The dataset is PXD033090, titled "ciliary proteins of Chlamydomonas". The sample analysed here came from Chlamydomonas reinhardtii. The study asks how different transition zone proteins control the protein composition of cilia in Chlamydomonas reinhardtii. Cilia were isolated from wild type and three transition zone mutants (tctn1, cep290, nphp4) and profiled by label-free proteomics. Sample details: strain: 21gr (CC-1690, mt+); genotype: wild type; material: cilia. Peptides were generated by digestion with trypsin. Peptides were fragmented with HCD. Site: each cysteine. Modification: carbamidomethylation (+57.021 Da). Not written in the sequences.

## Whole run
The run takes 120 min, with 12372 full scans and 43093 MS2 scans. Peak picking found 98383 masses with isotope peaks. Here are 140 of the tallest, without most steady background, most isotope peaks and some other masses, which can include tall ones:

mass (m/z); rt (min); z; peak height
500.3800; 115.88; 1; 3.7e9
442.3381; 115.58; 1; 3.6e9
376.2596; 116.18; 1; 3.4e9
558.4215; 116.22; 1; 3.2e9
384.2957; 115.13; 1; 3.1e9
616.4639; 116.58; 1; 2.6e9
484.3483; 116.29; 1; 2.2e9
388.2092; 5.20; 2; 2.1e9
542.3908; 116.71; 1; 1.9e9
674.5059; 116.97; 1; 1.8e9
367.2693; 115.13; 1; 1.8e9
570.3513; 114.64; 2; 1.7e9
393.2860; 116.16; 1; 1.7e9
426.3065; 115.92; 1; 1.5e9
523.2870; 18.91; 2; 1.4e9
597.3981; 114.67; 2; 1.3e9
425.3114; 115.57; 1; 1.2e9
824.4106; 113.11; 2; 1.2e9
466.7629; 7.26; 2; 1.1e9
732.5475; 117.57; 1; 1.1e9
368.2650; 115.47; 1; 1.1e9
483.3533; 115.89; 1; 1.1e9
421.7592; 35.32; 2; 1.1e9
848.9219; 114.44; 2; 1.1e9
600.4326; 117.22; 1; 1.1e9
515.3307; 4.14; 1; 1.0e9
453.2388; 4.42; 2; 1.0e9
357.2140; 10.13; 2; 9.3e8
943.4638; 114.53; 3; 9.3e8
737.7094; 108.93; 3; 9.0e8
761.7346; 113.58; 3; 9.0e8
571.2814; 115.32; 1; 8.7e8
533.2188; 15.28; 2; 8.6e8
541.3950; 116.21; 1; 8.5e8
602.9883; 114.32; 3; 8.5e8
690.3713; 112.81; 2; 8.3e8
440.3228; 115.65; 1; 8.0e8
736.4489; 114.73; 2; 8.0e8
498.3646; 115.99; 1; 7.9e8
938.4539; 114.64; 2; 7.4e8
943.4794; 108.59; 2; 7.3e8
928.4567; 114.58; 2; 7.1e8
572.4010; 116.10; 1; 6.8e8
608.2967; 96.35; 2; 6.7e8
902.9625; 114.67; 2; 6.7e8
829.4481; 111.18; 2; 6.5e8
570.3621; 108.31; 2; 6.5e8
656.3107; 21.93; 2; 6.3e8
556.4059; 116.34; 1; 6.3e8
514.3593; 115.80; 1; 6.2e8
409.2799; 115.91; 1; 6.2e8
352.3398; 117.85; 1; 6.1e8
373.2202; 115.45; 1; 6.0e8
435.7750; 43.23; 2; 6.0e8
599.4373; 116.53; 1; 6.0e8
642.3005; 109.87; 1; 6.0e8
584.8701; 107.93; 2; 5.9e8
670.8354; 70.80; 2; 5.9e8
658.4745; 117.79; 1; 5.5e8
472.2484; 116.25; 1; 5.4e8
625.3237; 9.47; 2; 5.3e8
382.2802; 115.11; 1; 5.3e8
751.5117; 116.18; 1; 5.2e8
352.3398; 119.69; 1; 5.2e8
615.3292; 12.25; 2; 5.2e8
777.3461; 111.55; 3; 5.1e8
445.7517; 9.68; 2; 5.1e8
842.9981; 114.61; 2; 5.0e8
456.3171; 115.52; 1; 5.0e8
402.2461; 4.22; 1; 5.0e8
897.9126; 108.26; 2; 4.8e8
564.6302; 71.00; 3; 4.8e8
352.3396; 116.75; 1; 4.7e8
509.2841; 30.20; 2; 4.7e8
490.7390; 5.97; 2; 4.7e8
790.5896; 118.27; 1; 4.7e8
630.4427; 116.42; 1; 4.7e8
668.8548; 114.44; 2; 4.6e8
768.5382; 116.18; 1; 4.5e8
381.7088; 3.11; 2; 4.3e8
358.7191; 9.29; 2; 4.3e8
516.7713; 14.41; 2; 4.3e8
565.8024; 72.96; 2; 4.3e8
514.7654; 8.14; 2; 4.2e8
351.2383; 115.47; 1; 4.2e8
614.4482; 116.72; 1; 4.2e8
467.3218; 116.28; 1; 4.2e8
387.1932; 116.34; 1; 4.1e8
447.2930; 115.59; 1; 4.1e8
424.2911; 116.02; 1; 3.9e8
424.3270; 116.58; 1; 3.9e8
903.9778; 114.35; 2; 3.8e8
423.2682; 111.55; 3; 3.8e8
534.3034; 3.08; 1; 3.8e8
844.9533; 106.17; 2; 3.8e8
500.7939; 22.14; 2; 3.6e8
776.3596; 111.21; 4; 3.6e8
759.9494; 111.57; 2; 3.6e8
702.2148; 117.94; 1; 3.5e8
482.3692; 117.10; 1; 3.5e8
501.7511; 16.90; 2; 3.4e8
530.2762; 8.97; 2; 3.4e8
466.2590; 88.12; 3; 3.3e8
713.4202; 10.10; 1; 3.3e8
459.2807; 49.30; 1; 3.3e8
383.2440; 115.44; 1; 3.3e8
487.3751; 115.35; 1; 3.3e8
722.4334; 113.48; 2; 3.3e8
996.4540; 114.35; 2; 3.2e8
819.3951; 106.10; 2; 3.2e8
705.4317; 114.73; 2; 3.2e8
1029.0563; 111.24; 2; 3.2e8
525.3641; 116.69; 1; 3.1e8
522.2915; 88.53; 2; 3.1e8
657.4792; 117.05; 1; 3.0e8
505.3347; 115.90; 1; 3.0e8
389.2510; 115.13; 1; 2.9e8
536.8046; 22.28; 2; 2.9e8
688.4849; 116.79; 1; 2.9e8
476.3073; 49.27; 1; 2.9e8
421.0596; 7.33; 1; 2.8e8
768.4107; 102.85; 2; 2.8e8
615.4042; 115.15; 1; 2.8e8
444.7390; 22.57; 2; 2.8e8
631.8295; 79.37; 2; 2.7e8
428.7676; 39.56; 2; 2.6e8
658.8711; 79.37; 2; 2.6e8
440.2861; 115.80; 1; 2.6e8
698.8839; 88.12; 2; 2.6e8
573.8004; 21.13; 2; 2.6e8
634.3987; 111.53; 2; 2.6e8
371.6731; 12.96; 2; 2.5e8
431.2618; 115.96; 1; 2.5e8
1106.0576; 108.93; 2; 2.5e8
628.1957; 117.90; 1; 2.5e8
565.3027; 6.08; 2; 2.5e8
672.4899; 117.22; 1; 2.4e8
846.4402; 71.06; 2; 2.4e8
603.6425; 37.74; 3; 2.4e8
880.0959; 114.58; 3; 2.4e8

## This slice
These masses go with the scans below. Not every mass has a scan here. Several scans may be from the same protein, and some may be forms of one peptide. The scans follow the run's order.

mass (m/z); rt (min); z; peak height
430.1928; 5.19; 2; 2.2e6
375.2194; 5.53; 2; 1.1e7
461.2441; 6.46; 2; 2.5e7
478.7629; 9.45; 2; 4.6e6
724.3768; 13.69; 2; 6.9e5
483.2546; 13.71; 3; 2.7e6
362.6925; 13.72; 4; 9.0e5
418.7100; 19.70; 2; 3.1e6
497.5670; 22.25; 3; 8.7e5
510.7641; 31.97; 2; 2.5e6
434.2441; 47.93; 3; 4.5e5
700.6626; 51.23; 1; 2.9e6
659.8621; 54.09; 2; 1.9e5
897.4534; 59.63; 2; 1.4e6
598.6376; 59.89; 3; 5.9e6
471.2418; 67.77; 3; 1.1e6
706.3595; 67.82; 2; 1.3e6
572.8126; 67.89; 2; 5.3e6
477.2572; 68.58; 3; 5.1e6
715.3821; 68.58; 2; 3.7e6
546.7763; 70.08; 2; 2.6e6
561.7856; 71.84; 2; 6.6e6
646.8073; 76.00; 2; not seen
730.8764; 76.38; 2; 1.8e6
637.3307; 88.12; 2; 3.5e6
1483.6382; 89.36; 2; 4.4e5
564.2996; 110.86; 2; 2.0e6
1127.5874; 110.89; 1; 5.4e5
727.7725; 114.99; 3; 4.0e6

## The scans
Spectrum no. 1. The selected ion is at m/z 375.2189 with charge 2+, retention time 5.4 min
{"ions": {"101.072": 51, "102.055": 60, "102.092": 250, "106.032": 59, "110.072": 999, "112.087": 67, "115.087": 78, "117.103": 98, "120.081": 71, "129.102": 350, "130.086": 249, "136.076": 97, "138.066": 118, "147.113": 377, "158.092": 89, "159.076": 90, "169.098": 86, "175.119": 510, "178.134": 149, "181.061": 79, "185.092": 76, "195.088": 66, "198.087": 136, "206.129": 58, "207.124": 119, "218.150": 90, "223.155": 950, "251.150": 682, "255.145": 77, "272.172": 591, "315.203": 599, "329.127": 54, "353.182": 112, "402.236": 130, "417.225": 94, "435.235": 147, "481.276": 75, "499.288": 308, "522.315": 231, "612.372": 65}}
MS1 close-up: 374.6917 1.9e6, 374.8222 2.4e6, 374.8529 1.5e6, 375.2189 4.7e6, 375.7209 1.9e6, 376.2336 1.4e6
Plausible peptides: {"HLPSPAK": 0.99}
Labelled peaks: y1 at 147.113, y2 at 218.150, y3 at 315.203, y4 at 402.236, y5 at 499.288, y6 at 612.372, b2 at 251.150, b4 at 435.235, y1-H2O at 129.102, y1-NH3 at 130.086, y5-H2O at 481.276, b4-H2O at 417.225, a2 at 223.155, PA internal at 169.098, PS internal at 185.092, PSPA internal at 353.182, H immonium at 110.072

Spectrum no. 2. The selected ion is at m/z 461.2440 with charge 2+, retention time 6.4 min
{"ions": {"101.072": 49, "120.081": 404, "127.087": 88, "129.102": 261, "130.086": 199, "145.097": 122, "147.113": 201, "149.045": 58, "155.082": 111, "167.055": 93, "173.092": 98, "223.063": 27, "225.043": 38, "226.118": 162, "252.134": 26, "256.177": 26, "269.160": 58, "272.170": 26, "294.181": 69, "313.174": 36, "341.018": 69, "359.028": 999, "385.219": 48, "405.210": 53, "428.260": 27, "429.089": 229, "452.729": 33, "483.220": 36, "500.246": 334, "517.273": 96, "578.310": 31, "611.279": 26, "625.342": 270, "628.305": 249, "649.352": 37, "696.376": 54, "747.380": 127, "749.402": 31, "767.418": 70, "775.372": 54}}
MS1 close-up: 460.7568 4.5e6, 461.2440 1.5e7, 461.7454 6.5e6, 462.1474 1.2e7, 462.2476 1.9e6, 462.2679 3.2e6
Plausible peptides: {"RVEDQFK": 0.99}
Labelled peaks: y1 at 147.113, y2 at 294.181, b2 at 256.177, b3 at 385.219, b4 at 500.246, b5 at 628.305, b6 at 775.372, y1-H2O at 129.102, y1-NH3 at 130.086, y3-NH3 at 405.210, b4-NH3 at 483.220, b5-NH3 at 611.279, a6 at 747.380, precursor-NH3^2+ at 452.729, Q immonium at 101.072, F immonium at 120.081

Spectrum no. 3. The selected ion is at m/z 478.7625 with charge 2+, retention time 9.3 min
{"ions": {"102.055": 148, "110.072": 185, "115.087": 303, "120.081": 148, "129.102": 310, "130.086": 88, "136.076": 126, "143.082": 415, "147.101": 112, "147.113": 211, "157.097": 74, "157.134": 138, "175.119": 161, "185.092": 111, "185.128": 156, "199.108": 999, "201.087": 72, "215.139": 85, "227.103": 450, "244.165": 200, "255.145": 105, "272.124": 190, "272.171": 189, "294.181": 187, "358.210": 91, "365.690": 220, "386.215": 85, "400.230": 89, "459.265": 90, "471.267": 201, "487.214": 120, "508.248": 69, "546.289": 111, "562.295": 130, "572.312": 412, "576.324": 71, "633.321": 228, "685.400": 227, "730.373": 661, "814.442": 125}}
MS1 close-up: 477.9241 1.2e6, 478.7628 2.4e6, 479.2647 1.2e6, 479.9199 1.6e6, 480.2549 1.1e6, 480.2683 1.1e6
Plausible peptides: {"AAELTAQPR": 0.99}
Labelled peaks: y1 at 175.119, y2 at 272.171, y3 at 400.230, y4 at 471.267, y5 at 572.312, y6 at 685.400, y7 at 814.442, b2 at 143.082, b3 at 272.124, y2-NH3 at 255.145, a2 at 115.087, E immonium at 102.055

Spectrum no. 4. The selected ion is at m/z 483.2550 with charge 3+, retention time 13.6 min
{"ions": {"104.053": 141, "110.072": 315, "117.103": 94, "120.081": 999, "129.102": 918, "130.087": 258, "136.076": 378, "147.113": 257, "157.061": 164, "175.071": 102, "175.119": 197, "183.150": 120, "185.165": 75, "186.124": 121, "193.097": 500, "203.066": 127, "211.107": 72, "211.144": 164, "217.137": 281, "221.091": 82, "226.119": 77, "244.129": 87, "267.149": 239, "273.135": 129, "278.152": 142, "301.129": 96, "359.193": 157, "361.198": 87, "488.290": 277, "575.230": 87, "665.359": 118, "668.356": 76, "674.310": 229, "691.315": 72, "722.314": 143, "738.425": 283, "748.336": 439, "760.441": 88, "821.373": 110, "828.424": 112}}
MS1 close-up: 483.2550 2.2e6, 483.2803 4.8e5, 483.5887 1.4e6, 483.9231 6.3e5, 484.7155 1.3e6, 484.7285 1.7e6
Plausible peptides: {"SDDKELSGKPLMK": 0.99}
Labelled peaks: y1 at 147.113, y2 at 278.152, y4 at 488.290, y7 at 760.441, b2 at 203.066, b5 at 575.230, y1-H2O at 129.102, y1-NH3 at 130.087, a2 at 175.071, M immonium at 104.053

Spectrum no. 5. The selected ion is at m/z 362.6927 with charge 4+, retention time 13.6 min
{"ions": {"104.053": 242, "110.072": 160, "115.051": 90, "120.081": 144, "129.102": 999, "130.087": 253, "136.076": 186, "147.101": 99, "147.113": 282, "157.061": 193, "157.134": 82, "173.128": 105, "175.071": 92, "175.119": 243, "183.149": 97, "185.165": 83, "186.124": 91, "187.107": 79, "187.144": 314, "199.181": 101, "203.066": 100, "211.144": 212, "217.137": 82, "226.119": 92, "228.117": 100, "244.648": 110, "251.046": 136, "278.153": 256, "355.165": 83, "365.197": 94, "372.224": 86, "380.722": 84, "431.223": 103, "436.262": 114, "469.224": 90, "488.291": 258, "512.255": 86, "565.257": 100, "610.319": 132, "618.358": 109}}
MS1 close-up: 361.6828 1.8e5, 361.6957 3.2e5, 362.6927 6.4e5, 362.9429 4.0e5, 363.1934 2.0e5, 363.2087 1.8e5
The same neutral mass as scan 4, at another charge and at about the same time. Shared peaks include scan 4's b2, y1, y2 and y4.
Plausible peptides: {"SDDKELSGKPLMK": 0.90}
Labelled peaks: y1 at 147.113, y2 at 278.153, y4 at 488.291, y4^2+ at 244.648, y7^2+ at 380.722, b2 at 203.066, y1-H2O at 129.102, y1-NH3 at 130.087, a2 at 175.071, M immonium at 104.053

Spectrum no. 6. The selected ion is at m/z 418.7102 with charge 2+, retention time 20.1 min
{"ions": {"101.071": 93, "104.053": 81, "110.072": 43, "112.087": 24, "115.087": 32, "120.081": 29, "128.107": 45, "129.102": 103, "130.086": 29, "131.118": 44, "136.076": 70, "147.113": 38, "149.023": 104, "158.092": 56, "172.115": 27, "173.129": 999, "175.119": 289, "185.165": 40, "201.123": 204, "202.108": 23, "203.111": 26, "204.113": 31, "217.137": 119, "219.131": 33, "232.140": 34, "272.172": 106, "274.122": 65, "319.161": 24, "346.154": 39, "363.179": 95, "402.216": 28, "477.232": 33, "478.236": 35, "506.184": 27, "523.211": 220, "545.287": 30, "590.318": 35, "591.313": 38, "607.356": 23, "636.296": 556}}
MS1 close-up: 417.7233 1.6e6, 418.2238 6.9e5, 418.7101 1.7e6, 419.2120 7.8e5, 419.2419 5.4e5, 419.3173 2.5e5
Plausible peptides: {"TVLCMGR": 0.99}
Labelled peaks: y1 at 175.119, y2 at 232.140, y3 at 363.179, y4 at 523.211, y5 at 636.296, b2 at 201.123, y1-NH3 at 158.092, y3-NH3 at 346.154, y4-NH3 at 506.184, a2 at 173.129, LC internal at 274.122, M immonium at 104.053, R-NH3 immonium at 112.087

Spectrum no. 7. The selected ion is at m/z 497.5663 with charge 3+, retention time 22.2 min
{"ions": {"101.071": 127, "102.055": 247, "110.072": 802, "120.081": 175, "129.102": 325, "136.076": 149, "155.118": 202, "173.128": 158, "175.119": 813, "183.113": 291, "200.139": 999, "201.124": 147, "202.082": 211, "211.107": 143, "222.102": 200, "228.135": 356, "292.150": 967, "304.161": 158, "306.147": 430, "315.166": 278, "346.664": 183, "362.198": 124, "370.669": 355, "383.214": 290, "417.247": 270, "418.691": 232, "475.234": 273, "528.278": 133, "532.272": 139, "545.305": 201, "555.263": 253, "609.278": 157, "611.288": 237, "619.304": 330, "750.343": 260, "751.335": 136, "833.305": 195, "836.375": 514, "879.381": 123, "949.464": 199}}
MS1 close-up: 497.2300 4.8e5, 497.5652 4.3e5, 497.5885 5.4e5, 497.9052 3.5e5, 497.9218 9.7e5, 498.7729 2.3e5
Plausible peptides: {"RMWHEMSEVER isolated at M+1": 0.90}
Labelled peaks: y1 at 175.119, y2 at 304.161, y4 at 532.272, y5 at 619.304, y6 at 750.343, y7 at 879.381, b4 at 611.288, b4^2+ at 306.147, b5^2+ at 370.669, E immonium at 102.055, H immonium at 110.072

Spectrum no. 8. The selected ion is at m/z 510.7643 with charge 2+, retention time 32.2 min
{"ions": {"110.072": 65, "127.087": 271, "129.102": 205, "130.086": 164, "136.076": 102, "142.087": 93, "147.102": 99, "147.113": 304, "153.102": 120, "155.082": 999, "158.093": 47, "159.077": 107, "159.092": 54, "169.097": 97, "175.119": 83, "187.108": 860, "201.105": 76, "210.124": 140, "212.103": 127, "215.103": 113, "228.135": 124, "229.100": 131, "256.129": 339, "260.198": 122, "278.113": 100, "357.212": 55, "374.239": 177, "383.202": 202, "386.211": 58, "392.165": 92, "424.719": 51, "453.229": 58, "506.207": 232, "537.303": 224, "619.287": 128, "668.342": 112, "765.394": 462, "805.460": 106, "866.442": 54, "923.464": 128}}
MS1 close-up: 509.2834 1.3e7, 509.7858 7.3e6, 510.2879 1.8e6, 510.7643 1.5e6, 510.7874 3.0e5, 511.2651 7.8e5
Plausible peptides: {"PGTPMYNIK": 0.99}
Labelled peaks: y1 at 147.113, y2 at 260.198, y3 at 374.239, y4 at 537.303, y5 at 668.342, y6 at 765.394, y6^2+ at 383.202, y7 at 866.442, y8 at 923.464, b2 at 155.082, b3 at 256.129, y1-H2O at 129.102, y1-NH3 at 130.086, y3-NH3 at 357.212, y7-H2O^2+ at 424.719, y8-H2O^2+ at 453.229, a2 at 127.087, a3 at 228.135, GT internal at 159.077, PM-CO internal at 201.105, PM internal at 229.100, YN internal at 278.113, PMY internal at 392.165, PMYN internal at 506.207, PMYNI internal at 619.287, Y immonium at 136.076

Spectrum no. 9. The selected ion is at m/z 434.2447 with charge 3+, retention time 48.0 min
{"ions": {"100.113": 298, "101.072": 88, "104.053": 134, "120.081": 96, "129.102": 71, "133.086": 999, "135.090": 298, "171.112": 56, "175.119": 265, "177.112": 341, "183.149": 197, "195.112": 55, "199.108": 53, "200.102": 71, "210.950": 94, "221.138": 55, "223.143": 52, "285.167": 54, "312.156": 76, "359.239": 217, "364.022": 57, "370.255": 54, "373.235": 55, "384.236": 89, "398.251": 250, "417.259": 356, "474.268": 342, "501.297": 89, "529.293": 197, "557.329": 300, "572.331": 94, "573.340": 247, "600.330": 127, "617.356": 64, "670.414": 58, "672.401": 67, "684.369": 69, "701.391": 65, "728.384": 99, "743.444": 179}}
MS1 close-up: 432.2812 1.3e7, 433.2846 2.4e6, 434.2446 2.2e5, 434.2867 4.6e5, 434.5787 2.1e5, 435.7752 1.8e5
Plausible peptides: {"RQLMAQVDAIR": 0.99}
Labelled peaks: y1 at 175.119, y3 at 359.239, y4 at 474.268, y5 at 573.340, y6 at 701.391, b2 at 285.167, b3 at 398.251, b4 at 529.293, b5 at 600.330, b6 at 728.384, y6-NH3 at 684.369, a3 at 370.255, a4 at 501.297, a5 at 572.331, Q immonium at 101.072, M immonium at 104.053

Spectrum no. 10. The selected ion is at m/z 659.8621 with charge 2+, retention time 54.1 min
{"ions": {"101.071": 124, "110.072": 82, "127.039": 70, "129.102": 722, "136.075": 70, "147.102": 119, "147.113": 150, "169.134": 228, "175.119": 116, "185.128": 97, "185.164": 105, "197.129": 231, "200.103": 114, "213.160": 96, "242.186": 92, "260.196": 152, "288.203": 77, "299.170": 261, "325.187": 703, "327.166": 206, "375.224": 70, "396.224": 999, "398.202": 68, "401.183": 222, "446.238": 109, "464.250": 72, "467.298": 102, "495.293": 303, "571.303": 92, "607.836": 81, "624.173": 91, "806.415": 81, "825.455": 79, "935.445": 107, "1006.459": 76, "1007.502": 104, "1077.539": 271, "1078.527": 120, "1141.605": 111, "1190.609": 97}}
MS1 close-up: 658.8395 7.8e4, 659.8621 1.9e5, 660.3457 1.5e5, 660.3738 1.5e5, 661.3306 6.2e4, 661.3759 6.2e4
Plausible peptides: {"KLAAELQEFNR": 0.99}
Labelled peaks: y1 at 175.119, y6 at 806.415, y7 at 935.445, y9 at 1077.539, y10 at 1190.609, b2 at 242.186, b5-H2O at 495.293, Q immonium at 101.071

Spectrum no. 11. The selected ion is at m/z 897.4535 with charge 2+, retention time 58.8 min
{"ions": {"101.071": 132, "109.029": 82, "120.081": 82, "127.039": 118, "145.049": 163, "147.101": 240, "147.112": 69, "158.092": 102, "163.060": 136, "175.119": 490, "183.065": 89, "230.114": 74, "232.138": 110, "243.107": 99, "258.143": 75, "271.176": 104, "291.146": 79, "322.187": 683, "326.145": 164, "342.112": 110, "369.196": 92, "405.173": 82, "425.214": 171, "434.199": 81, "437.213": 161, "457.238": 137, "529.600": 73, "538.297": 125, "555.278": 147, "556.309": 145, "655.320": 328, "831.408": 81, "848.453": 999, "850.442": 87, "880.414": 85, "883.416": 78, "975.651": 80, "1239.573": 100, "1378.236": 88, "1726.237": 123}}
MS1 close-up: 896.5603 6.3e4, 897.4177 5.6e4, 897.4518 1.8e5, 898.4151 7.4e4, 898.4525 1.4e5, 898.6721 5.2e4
Plausible peptides: {"VNQTLSSTDPPVWHGR": 0.90}
Labelled peaks: y1 at 175.119, y2 at 232.138, y3 at 369.196, y4 at 555.278, y7 at 848.453, b5 at 556.309, b8 at 831.408, y1-NH3 at 158.092, b4-H2O at 425.214, b5-H2O at 538.297, NQTL internal at 457.238, Q immonium at 101.071

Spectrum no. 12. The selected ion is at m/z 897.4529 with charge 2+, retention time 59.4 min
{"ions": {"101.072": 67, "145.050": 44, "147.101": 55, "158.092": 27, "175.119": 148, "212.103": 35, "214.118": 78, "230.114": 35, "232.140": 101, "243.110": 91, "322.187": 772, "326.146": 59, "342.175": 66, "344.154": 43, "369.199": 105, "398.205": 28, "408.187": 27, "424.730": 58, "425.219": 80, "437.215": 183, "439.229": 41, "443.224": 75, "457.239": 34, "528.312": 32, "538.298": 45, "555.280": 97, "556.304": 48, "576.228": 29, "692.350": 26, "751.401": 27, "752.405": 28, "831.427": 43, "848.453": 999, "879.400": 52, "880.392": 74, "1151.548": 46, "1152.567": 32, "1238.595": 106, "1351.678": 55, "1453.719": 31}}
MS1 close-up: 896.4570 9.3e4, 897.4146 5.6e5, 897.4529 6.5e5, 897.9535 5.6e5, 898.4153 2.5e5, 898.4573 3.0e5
The same precursor as scan 11. Recurring here: that scan's b5, y1, y2, y3, y4 and y7.
Plausible peptides: {"VNQTLSSTDPPVWHGR": 0.99}
Labelled peaks: y1 at 175.119, y2 at 232.140, y3 at 369.199, y4 at 555.280, y6 at 751.401, y7 at 848.453, y10 at 1151.548, y11 at 1238.595, y12 at 1351.678, b2 at 214.118, b3 at 342.175, b4 at 443.224, b5 at 556.304, b8 at 831.427, y1-NH3 at 158.092, b4-H2O at 425.219, b5-H2O at 538.298, a5 at 528.312, QT-H2O internal at 212.103, QT internal at 230.114, NQ internal at 243.110, NQT-H2O internal at 326.146, NQT internal at 344.154, NQTL internal at 457.239, Q immonium at 101.072

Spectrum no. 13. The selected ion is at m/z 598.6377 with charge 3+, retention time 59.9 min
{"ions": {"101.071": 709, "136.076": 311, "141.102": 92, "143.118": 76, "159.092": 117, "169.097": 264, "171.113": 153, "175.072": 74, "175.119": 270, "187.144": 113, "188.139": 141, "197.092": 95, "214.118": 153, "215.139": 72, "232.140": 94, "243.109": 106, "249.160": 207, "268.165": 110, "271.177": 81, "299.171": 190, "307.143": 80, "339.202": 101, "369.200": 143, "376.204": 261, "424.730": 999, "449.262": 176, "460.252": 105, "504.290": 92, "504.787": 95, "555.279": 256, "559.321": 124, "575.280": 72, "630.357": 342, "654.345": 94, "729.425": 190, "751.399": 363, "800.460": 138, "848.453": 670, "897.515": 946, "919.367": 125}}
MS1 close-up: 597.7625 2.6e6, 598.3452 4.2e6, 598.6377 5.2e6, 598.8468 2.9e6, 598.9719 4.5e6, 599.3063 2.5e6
Same neutral mass as scan 12, in a different charge state. Shared peaks include that scan's b2, y1, y2, y3, y4, y6 and y7.
Plausible peptides: {"VNQTLSSTDPPVWHGR": 0.99}
Labelled peaks: y1 at 175.119, y2 at 232.140, y3 at 369.200, y4 at 555.279, y5 at 654.345, y6 at 751.399, y6^2+ at 376.204, y7 at 848.453, y7^2+ at 424.730, b2 at 214.118, b2-NH3 at 197.092, Q immonium at 101.071, W immonium at 159.092
Probably co-isolated: LGQPAVAVVADR, charge 2, m/z 598.35; its peaks: b2 at 171.113, b3 at 299.171, y4 at 460.252, y5 at 559.321, y6 at 630.357, y7 at 729.425, y8 at 800.460, y9 at 897.515

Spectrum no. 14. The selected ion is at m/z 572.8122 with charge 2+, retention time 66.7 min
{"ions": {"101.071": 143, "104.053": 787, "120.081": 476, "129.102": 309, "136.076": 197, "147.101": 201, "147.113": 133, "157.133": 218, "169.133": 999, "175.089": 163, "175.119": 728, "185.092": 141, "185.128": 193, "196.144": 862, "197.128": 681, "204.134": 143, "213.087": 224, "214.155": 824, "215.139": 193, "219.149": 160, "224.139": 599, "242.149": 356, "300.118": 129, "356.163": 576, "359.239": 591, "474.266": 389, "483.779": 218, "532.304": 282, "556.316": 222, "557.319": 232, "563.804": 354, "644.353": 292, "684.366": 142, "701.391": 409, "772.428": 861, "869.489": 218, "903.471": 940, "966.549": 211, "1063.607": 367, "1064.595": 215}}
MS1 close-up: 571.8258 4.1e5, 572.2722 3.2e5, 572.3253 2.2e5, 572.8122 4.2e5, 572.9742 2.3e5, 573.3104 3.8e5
Relative to scan 9, this peptide measures about 156.10 Da lighter. The peaks in common include scan 9's y1, y3, y4 and y6. Shifted by that mass: that scan's b3 to 242.149 (b2 here).
Plausible peptides: {"QLMAQVDAIR": 0.99}
Labelled peaks: y1 at 175.119, y3 at 359.239, y4 at 474.266, y6 at 701.391, y7 at 772.428, y8 at 903.471, b2 at 242.149, y6-NH3 at 684.366, b2-H2O at 224.139, b3-NH3 at 356.163, a1 at 101.071, a2 at 214.155, precursor-H2O^2+ at 563.804, AI-CO internal at 157.133, AI internal at 185.128, M immonium at 104.053

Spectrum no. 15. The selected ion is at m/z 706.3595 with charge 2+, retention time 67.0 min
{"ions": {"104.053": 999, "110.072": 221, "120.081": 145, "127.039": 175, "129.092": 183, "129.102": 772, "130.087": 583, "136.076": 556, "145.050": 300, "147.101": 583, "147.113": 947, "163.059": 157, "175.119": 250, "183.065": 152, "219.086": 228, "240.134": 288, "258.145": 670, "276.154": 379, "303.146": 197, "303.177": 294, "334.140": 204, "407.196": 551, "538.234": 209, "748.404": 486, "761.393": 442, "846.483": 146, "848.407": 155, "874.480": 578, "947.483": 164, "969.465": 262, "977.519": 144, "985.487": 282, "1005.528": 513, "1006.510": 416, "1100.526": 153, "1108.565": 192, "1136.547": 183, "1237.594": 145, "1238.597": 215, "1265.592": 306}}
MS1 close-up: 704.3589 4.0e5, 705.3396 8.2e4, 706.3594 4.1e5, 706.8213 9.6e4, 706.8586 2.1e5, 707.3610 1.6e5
Plausible peptides: {"YREQLALMMEK": 0.99}
Labelled peaks: y1 at 147.113, y2 at 276.154, y3 at 407.196, y4 at 538.234, b6 at 761.393, b7 at 874.480, b8 at 1005.528, b9 at 1136.547, b10 at 1265.592, y1-H2O at 129.102, y1-NH3 at 130.087, y2-H2O at 258.145, b2-NH3 at 303.146, a7 at 846.483, a8 at 977.519, a9 at 1108.565, M immonium at 104.053, Y immonium at 136.076

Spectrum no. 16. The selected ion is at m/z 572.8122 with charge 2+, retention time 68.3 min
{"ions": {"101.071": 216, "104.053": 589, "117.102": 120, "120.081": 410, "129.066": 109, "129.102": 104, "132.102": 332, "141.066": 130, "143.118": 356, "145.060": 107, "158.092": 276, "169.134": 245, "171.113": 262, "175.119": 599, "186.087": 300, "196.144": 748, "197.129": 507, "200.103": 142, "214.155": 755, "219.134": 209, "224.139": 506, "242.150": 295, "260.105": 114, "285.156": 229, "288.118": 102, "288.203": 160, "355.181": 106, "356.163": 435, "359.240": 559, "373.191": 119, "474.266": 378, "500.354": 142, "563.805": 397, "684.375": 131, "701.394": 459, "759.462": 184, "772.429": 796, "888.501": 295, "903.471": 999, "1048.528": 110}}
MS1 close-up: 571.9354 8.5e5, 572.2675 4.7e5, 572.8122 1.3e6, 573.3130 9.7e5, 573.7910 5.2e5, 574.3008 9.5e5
Same precursor as scan 14, but 2 min later. The peaks in common include scan 14's b2, y1, y3, y4, y6, y7 and y8.
Plausible peptides: {"QLMAQVDAIR": 0.99}
Labelled peaks: y1 at 175.119, y2 at 288.203, y3 at 359.240, y4 at 474.266, y6 at 701.394, y7 at 772.429, y8 at 903.471, b2 at 242.150, b3 at 373.191, y1-NH3 at 158.092, b2-H2O at 224.139, b3-H2O at 355.181, b3-NH3 at 356.163, a1 at 101.071, a2 at 214.155, precursor-H2O^2+ at 563.805, AQ internal at 200.103, M immonium at 104.053

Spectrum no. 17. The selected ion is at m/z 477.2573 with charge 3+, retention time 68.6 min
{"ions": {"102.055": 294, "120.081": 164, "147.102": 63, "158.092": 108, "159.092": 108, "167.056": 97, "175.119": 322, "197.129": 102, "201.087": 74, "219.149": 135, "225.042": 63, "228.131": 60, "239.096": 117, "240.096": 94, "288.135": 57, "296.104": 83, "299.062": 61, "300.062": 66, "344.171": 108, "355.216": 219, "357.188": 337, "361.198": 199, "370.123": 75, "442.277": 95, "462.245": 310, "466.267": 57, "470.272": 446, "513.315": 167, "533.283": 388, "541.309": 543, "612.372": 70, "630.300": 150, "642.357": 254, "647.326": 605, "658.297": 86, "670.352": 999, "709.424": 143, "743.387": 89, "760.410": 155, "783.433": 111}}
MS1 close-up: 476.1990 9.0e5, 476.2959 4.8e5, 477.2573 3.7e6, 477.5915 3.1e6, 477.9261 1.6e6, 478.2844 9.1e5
Plausible peptides: {"RAEIAELNATWR": 0.99}
Labelled peaks: y1 at 175.119, y2 at 361.198, y3 at 462.245, y4 at 533.283, y5 at 647.326, y6 at 760.410, b3 at 357.188, b4 at 470.272, b5 at 541.309, b6 at 670.352, b7 at 783.433, y1-NH3 at 158.092, y2-NH3 at 344.171, y5-NH3 at 630.300, y6-NH3 at 743.387, a4 at 442.277, a5 at 513.315, a6 at 642.357, AE internal at 201.087, TW internal at 288.135, E immonium at 102.055, W immonium at 159.092

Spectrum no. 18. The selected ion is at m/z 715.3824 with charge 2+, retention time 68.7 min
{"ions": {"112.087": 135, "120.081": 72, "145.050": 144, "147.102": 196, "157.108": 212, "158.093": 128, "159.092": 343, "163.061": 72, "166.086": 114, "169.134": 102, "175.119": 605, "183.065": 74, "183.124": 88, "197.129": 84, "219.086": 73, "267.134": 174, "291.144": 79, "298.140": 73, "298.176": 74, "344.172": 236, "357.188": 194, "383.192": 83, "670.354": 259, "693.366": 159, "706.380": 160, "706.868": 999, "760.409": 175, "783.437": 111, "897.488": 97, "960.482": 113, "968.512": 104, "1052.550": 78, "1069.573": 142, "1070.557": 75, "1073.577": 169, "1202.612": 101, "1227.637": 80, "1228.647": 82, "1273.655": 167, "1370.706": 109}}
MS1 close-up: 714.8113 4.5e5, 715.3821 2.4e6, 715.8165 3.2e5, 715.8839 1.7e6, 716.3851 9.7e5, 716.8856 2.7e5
The same neutral mass as scan 17, at another charge and at about the same time. The peaks in common include scan 17's b3, b6, b7, y1 and y6.
Plausible peptides: {"RAEIAELNATWR": 0.99}
Labelled peaks: y1 at 175.119, y6 at 760.409, y8 at 960.482, y9 at 1073.577, y10 at 1202.612, y11 at 1273.655, b3 at 357.188, b6 at 670.354, b7 at 783.437, b8 at 897.488, b9 at 968.512, b10 at 1069.573, y1-H2O at 157.108, y1-NH3 at 158.093, y2-NH3 at 344.172, b10-NH3 at 1052.550, precursor-H2O^2+ at 706.380, precursor-NH3^2+ at 706.868, R-NH3 immonium at 112.087, W immonium at 159.092

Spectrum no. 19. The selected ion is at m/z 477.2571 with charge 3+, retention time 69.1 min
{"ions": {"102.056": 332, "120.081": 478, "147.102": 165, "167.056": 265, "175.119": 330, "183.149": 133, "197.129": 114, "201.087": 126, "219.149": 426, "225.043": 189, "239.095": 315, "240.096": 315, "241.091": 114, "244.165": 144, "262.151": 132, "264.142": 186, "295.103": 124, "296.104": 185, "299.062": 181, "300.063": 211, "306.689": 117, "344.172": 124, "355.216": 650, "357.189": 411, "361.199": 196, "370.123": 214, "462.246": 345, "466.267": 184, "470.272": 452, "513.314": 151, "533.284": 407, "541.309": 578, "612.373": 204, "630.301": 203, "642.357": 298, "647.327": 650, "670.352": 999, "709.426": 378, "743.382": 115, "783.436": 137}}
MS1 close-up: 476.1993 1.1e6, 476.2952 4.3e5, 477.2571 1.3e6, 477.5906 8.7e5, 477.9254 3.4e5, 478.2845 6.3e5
Same precursor as scan 17. The peaks in common include scan 17's b5, b6, b7, y1, y2, y3, y4 and y5.
Plausible peptides: {"RAEIAELNATWR": 0.99}
Labelled peaks: y1 at 175.119, y2 at 361.199, y3 at 462.246, y4 at 533.284, y5 at 647.327, b3 at 357.189, b4 at 470.272, b5 at 541.309, b6 at 670.352, b7 at 783.436, y2-NH3 at 344.172, y5-NH3 at 630.301, y6-NH3 at 743.382, b5-H2O^2+ at 262.151, a5 at 513.314, a6 at 642.357, AE internal at 201.087, E immonium at 102.056

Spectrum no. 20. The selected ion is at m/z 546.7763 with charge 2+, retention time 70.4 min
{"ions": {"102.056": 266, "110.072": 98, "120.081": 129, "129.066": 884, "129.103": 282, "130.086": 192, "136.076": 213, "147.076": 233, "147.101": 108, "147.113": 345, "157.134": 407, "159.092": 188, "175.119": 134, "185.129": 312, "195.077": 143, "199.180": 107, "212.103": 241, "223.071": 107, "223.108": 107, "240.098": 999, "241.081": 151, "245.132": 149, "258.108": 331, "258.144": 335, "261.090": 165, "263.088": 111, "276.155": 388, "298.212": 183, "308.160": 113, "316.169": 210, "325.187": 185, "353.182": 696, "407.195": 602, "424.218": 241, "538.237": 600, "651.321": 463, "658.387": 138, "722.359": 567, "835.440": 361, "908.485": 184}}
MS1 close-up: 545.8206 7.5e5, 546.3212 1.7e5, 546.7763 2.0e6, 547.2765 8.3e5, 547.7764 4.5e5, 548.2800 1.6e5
Relative to scan 15, the neutral mass is about 319.17 Da lighter. Recurring here: that scan's y1, y2, y3 and y4.
Plausible peptides: {"EQLALMMEK": 0.99}
Labelled peaks: y1 at 147.113, y2 at 276.155, y3 at 407.195, y4 at 538.237, y5 at 651.321, y6 at 722.359, y7 at 835.440, b2 at 258.108, y1-H2O at 129.103, y1-NH3 at 130.086, y2-H2O at 258.144, b2-H2O at 240.098, b2-NH3 at 241.081, b3-H2O at 353.182, b4-H2O at 424.218, a1 at 102.056, LA-CO internal at 157.134, LA internal at 185.129, LM internal at 245.132, ME internal at 261.090, MM internal at 263.088, LAL internal at 298.212, ALM internal at 316.169

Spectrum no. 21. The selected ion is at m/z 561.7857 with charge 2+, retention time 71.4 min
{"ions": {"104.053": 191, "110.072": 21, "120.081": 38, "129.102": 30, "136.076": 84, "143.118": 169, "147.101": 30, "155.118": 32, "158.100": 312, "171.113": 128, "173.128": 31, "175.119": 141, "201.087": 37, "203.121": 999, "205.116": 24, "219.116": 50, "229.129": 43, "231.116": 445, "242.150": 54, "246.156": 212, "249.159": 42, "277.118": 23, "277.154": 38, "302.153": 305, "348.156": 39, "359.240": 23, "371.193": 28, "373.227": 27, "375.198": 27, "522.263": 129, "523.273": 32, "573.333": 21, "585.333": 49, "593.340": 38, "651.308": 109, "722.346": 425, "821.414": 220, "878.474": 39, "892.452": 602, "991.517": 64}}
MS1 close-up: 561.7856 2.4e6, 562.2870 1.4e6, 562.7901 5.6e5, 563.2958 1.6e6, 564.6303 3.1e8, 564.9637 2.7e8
Plausible peptides: {"MVAVAEFEAR": 0.99}
Labelled peaks: y1 at 175.119, y2 at 246.156, y3 at 375.198, y4 at 522.263, y5 at 651.308, y6 at 722.346, y7 at 821.414, y8 at 892.452, y9 at 991.517, b2 at 231.116, b3 at 302.153, y2-NH3 at 229.129, a2 at 203.121, VA-CO internal at 143.118, VA internal at 171.113, AE internal at 201.087, AVA internal at 242.150, EF internal at 277.118, AEF internal at 348.156, AVAE internal at 371.193, M immonium at 104.053, F immonium at 120.081

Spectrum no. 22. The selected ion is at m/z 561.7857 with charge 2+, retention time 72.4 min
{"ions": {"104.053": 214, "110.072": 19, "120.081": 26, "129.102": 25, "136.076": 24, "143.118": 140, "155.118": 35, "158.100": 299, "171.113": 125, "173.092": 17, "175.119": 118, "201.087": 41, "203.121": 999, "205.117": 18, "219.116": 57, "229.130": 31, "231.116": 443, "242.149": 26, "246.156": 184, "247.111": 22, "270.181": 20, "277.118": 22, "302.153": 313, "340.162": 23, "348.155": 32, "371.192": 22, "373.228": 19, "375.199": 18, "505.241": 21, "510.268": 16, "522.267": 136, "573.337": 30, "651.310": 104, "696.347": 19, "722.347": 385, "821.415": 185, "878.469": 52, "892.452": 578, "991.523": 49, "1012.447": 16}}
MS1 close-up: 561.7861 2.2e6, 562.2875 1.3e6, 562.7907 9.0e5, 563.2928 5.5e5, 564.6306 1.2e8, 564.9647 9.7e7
The same precursor as scan 21. The peaks in common include scan 21's y2, y3, y4, y5, y6, y7, y8 and y9.
Plausible peptides: {"MVAVAEFEAR": 0.99}
Labelled peaks: y1 at 175.119, y2 at 246.156, y3 at 375.199, y4 at 522.267, y5 at 651.310, y6 at 722.347, y7 at 821.415, y8 at 892.452, y9 at 991.523, b2 at 231.116, b3 at 302.153, y2-NH3 at 229.130, y4-NH3 at 505.241, a2 at 203.121, VA-CO internal at 143.118, VA internal at 171.113, AE-CO internal at 173.092, AE internal at 201.087, AVA internal at 242.149, VAV internal at 270.181, EF internal at 277.118, AEF internal at 348.155, AVAE internal at 371.192, M immonium at 104.053, F immonium at 120.081

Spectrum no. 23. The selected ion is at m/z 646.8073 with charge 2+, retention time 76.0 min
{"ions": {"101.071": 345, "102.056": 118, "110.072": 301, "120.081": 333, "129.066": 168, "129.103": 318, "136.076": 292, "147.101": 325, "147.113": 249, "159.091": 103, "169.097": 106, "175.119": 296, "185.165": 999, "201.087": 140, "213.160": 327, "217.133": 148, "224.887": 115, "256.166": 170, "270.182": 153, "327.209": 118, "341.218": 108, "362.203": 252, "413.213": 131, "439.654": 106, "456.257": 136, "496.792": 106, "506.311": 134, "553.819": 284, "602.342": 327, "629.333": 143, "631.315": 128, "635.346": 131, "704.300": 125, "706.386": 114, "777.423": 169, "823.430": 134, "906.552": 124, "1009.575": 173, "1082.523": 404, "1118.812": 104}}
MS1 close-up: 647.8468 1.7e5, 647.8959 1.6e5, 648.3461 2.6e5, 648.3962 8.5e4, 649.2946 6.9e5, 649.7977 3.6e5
Plausible peptides: {"EAADEAAELAFR": 0.90}
Labelled peaks: y1 at 175.119, y4 at 506.311, y5 at 635.346, y6 at 706.386, y7 at 777.423, b2 at 201.087, a1 at 102.056, F immonium at 120.081

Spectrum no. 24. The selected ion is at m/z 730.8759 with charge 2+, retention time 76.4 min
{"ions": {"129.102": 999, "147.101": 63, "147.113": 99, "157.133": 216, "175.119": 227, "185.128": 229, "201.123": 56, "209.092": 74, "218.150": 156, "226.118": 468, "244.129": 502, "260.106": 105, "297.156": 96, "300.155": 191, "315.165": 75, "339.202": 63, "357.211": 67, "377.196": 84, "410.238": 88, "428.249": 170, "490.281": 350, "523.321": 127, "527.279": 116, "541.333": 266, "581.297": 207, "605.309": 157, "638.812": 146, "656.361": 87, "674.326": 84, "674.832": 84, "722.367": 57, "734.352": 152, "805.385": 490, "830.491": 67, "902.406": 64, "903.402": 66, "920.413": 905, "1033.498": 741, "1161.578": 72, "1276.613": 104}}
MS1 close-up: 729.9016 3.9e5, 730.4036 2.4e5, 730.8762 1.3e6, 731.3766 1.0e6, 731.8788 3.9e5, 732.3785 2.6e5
Plausible peptides: {"LADKLDAEDLAMR": 0.99}
Labelled peaks: y1 at 175.119, y3 at 377.196, y4 at 490.281, y5 at 605.309, y6 at 734.352, y7 at 805.385, y8 at 920.413, y9 at 1033.498, y10^2+ at 581.297, y11 at 1276.613, y11^2+ at 638.812, y12^2+ at 674.326, b2 at 185.128, b3 at 300.155, b4 at 428.249, b5 at 541.333, b6 at 656.361, y8-H2O at 902.406, b4-H2O at 410.238, b5-H2O at 523.321, a2 at 157.133, precursor-NH3^2+ at 722.367, DK internal at 244.129, ADK internal at 315.165, DKL internal at 357.211, y12^2+ isotope at 674.832, y8-H2O isotope at 903.402

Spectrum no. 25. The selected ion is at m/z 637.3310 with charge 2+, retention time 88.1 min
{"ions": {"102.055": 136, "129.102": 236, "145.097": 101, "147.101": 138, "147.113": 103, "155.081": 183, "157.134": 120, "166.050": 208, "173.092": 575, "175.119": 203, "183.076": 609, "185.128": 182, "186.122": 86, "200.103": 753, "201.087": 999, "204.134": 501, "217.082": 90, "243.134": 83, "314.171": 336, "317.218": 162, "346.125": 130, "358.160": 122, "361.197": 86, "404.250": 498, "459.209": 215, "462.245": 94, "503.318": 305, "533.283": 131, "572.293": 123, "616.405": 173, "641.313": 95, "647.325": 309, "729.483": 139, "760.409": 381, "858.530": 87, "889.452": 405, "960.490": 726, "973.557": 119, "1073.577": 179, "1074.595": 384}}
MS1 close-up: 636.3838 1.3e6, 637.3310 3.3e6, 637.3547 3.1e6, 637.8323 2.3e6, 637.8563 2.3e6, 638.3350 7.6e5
Relative to scan 19, the neutral mass is about 156.10 Da lighter. The peaks in common include that scan's y1, y2, y3, y4 and y5. Moved by the same mass: that scan's b3 to 201.087 (b2 here), b4 to 314.171 (b3 here).
Plausible peptides: {"AEIAELNATWR": 0.99}
Labelled peaks: y1 at 175.119, y2 at 361.197, y3 at 462.245, y4 at 533.283, y5 at 647.325, y6 at 760.409, y7 at 889.452, y8 at 960.490, y9 at 1073.577, b2 at 201.087, b3 at 314.171, b2-H2O at 183.076, a2 at 173.092, IA-CO internal at 157.134, IA internal at 185.128, EI internal at 243.134, E immonium at 102.055
Probably co-isolated: AQTDELIVSIGK, charge 2, m/z 637.35; its peaks: y1 at 147.113, b2 at 200.103, y2 at 204.134, y3 at 317.218, y4 at 404.250, y5 at 503.318, y6 at 616.405, y7 at 729.483, y8 at 858.530, y9 at 973.557

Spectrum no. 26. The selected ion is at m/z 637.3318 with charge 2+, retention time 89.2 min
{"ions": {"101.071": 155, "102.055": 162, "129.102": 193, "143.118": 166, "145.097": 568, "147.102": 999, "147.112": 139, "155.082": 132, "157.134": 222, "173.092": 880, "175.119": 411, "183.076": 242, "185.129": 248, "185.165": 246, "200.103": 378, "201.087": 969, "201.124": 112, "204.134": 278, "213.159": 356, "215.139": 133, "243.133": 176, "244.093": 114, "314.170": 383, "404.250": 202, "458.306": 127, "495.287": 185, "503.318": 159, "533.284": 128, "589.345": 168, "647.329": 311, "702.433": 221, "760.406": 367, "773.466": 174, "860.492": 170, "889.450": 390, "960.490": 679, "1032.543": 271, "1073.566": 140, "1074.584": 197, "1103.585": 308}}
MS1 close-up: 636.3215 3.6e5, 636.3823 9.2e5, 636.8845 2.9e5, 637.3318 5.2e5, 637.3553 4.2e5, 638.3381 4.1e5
The same precursor as scan 25. Recurring here: scan 25's b3, y1, y4, y5, y6, y7, y8 and y9.
Plausible peptides: {"AEIAELNATWR": 0.99}
Labelled peaks: y1 at 175.119, y4 at 533.284, y5 at 647.329, y6 at 760.406, y7 at 889.450, y8 at 960.490, y9 at 1073.566, b2 at 201.087, b3 at 314.170, b2-H2O at 183.076, a2 at 173.092, IA-CO internal at 157.134, IA internal at 185.129, EI-CO internal at 215.139, EI internal at 243.133, E immonium at 102.055

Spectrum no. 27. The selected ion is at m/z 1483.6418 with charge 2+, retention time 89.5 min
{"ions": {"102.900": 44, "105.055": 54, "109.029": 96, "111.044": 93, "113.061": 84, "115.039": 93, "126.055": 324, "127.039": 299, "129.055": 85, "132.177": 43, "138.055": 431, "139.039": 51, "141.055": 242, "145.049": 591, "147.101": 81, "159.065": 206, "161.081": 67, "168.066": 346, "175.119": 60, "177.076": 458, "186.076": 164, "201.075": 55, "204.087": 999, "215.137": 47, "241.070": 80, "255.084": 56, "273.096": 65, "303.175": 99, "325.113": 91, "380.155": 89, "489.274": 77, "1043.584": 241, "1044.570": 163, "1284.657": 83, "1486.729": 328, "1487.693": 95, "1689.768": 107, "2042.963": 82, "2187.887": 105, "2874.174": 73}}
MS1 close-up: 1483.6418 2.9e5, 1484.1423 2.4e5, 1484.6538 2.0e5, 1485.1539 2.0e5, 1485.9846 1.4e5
Plausible peptides: not identified

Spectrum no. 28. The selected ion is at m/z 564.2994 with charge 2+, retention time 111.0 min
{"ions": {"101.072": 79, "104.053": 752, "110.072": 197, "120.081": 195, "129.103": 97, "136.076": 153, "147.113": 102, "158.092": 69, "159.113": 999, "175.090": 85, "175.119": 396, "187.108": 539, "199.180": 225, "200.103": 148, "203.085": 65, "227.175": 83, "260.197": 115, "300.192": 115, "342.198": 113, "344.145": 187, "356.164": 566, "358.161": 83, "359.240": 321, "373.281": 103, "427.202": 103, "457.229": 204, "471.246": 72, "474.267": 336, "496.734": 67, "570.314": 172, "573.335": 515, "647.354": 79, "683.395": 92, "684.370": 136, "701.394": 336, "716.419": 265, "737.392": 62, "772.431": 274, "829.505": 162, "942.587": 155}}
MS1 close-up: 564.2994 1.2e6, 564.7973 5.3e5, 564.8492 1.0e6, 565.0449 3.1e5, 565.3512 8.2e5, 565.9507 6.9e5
Compared with scan 14, the neutral mass is about 17.03 Da lighter. The peaks in common include scan 14's y1, y3, y4, y6 and y7.
Plausible peptides: {"[-17.0265]-QLMAQVDAIR": 0.99}
Labelled peaks: y1 at 175.119, y3 at 359.240, y4 at 474.267, y5 at 573.335, y6 at 701.394, y7 at 772.431, b3 at 356.164, b4 at 427.202, y1-NH3 at 158.092, y6-NH3 at 684.370, y6-H2O^2+ at 342.198, MA-CO internal at 175.090, AQ internal at 200.103, MA internal at 203.085, Q immonium at 101.072, M immonium at 104.053

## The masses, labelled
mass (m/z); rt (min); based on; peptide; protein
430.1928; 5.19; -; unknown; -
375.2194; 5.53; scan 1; HLPSPAK; Elongation factor Tu, chloroplastic (A8JHX9)
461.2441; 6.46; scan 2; RVEDQFK; CFAP53
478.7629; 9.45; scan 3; AAELTAQPR; Elongation factor Tu, chloroplastic (A8JHX9)
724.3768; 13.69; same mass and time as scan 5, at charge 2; SDDKELSGKPLMK; Elongation factor Tu, chloroplastic (A8JHX9)
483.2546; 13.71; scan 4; SDDKELSGKPLMK; Elongation factor Tu, chloroplastic (A8JHX9)
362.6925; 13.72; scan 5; SDDKELSGKPLMK; Elongation factor Tu, chloroplastic (A8JHX9)
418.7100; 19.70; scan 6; TVLCMGR; Elongation factor Tu, chloroplastic (A8JHX9)
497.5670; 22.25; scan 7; RMWHEMSEVER isolated at M+1; CFAP53
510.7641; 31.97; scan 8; PGTPMYNIK; Elongation factor Tu, chloroplastic (A8JHX9)
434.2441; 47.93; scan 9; RQLMAQVDAIR; CFAP53
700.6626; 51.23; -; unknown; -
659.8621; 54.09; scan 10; KLAAELQEFNR; CFAP53
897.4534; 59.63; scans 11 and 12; VNQTLSSTDPPVWHGR; CFAP53
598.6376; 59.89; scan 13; VNQTLSSTDPPVWHGR; CFAP53
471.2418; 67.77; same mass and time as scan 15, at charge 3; YREQLALMMEK; CFAP53
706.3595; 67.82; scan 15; YREQLALMMEK; CFAP53
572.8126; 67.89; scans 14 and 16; QLMAQVDAIR; CFAP53
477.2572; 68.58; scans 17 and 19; RAEIAELNATWR; CFAP53
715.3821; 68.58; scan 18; RAEIAELNATWR; CFAP53
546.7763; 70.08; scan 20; EQLALMMEK; CFAP53
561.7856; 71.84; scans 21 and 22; MVAVAEFEAR; CFAP53
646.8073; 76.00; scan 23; EAADEAAELAFR; CFAP53
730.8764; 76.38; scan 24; LADKLDAEDLAMR; CFAP53
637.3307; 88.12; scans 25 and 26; AEIAELNATWR; CFAP53
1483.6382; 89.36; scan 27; unknown; -
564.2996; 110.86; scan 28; [-17.0265]-QLMAQVDAIR; CFAP53
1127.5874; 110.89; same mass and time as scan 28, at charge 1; [-17.0265]-QLMAQVDAIR; CFAP53
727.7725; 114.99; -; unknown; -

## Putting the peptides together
- Scans 1, 3, 4, 5, 6 and 8: 5 peptides of Elongation factor Tu, chloroplastic (CHLRE_12g516200v5, A8JHX9). These scans cover residues 309-321, 341-347, 434-440, 718-726 and 764-772 of its 845 residues.
- Scans 2, 7, 9, 10, 11, 12, 13, 14, 15, 16, 17, 18, 19, 20, 21, 22, 23, 24, 25, 26 and 28: 13 peptides of Cilia- and flagella-associated protein 53 (CFAP53, A8IRJ7). These scans cover residues 35-44, 76-88, 174-184, 228-239, 258-268, 296-307, 317-327, 362-372, 453-459 and 462-477 of its 482 residues.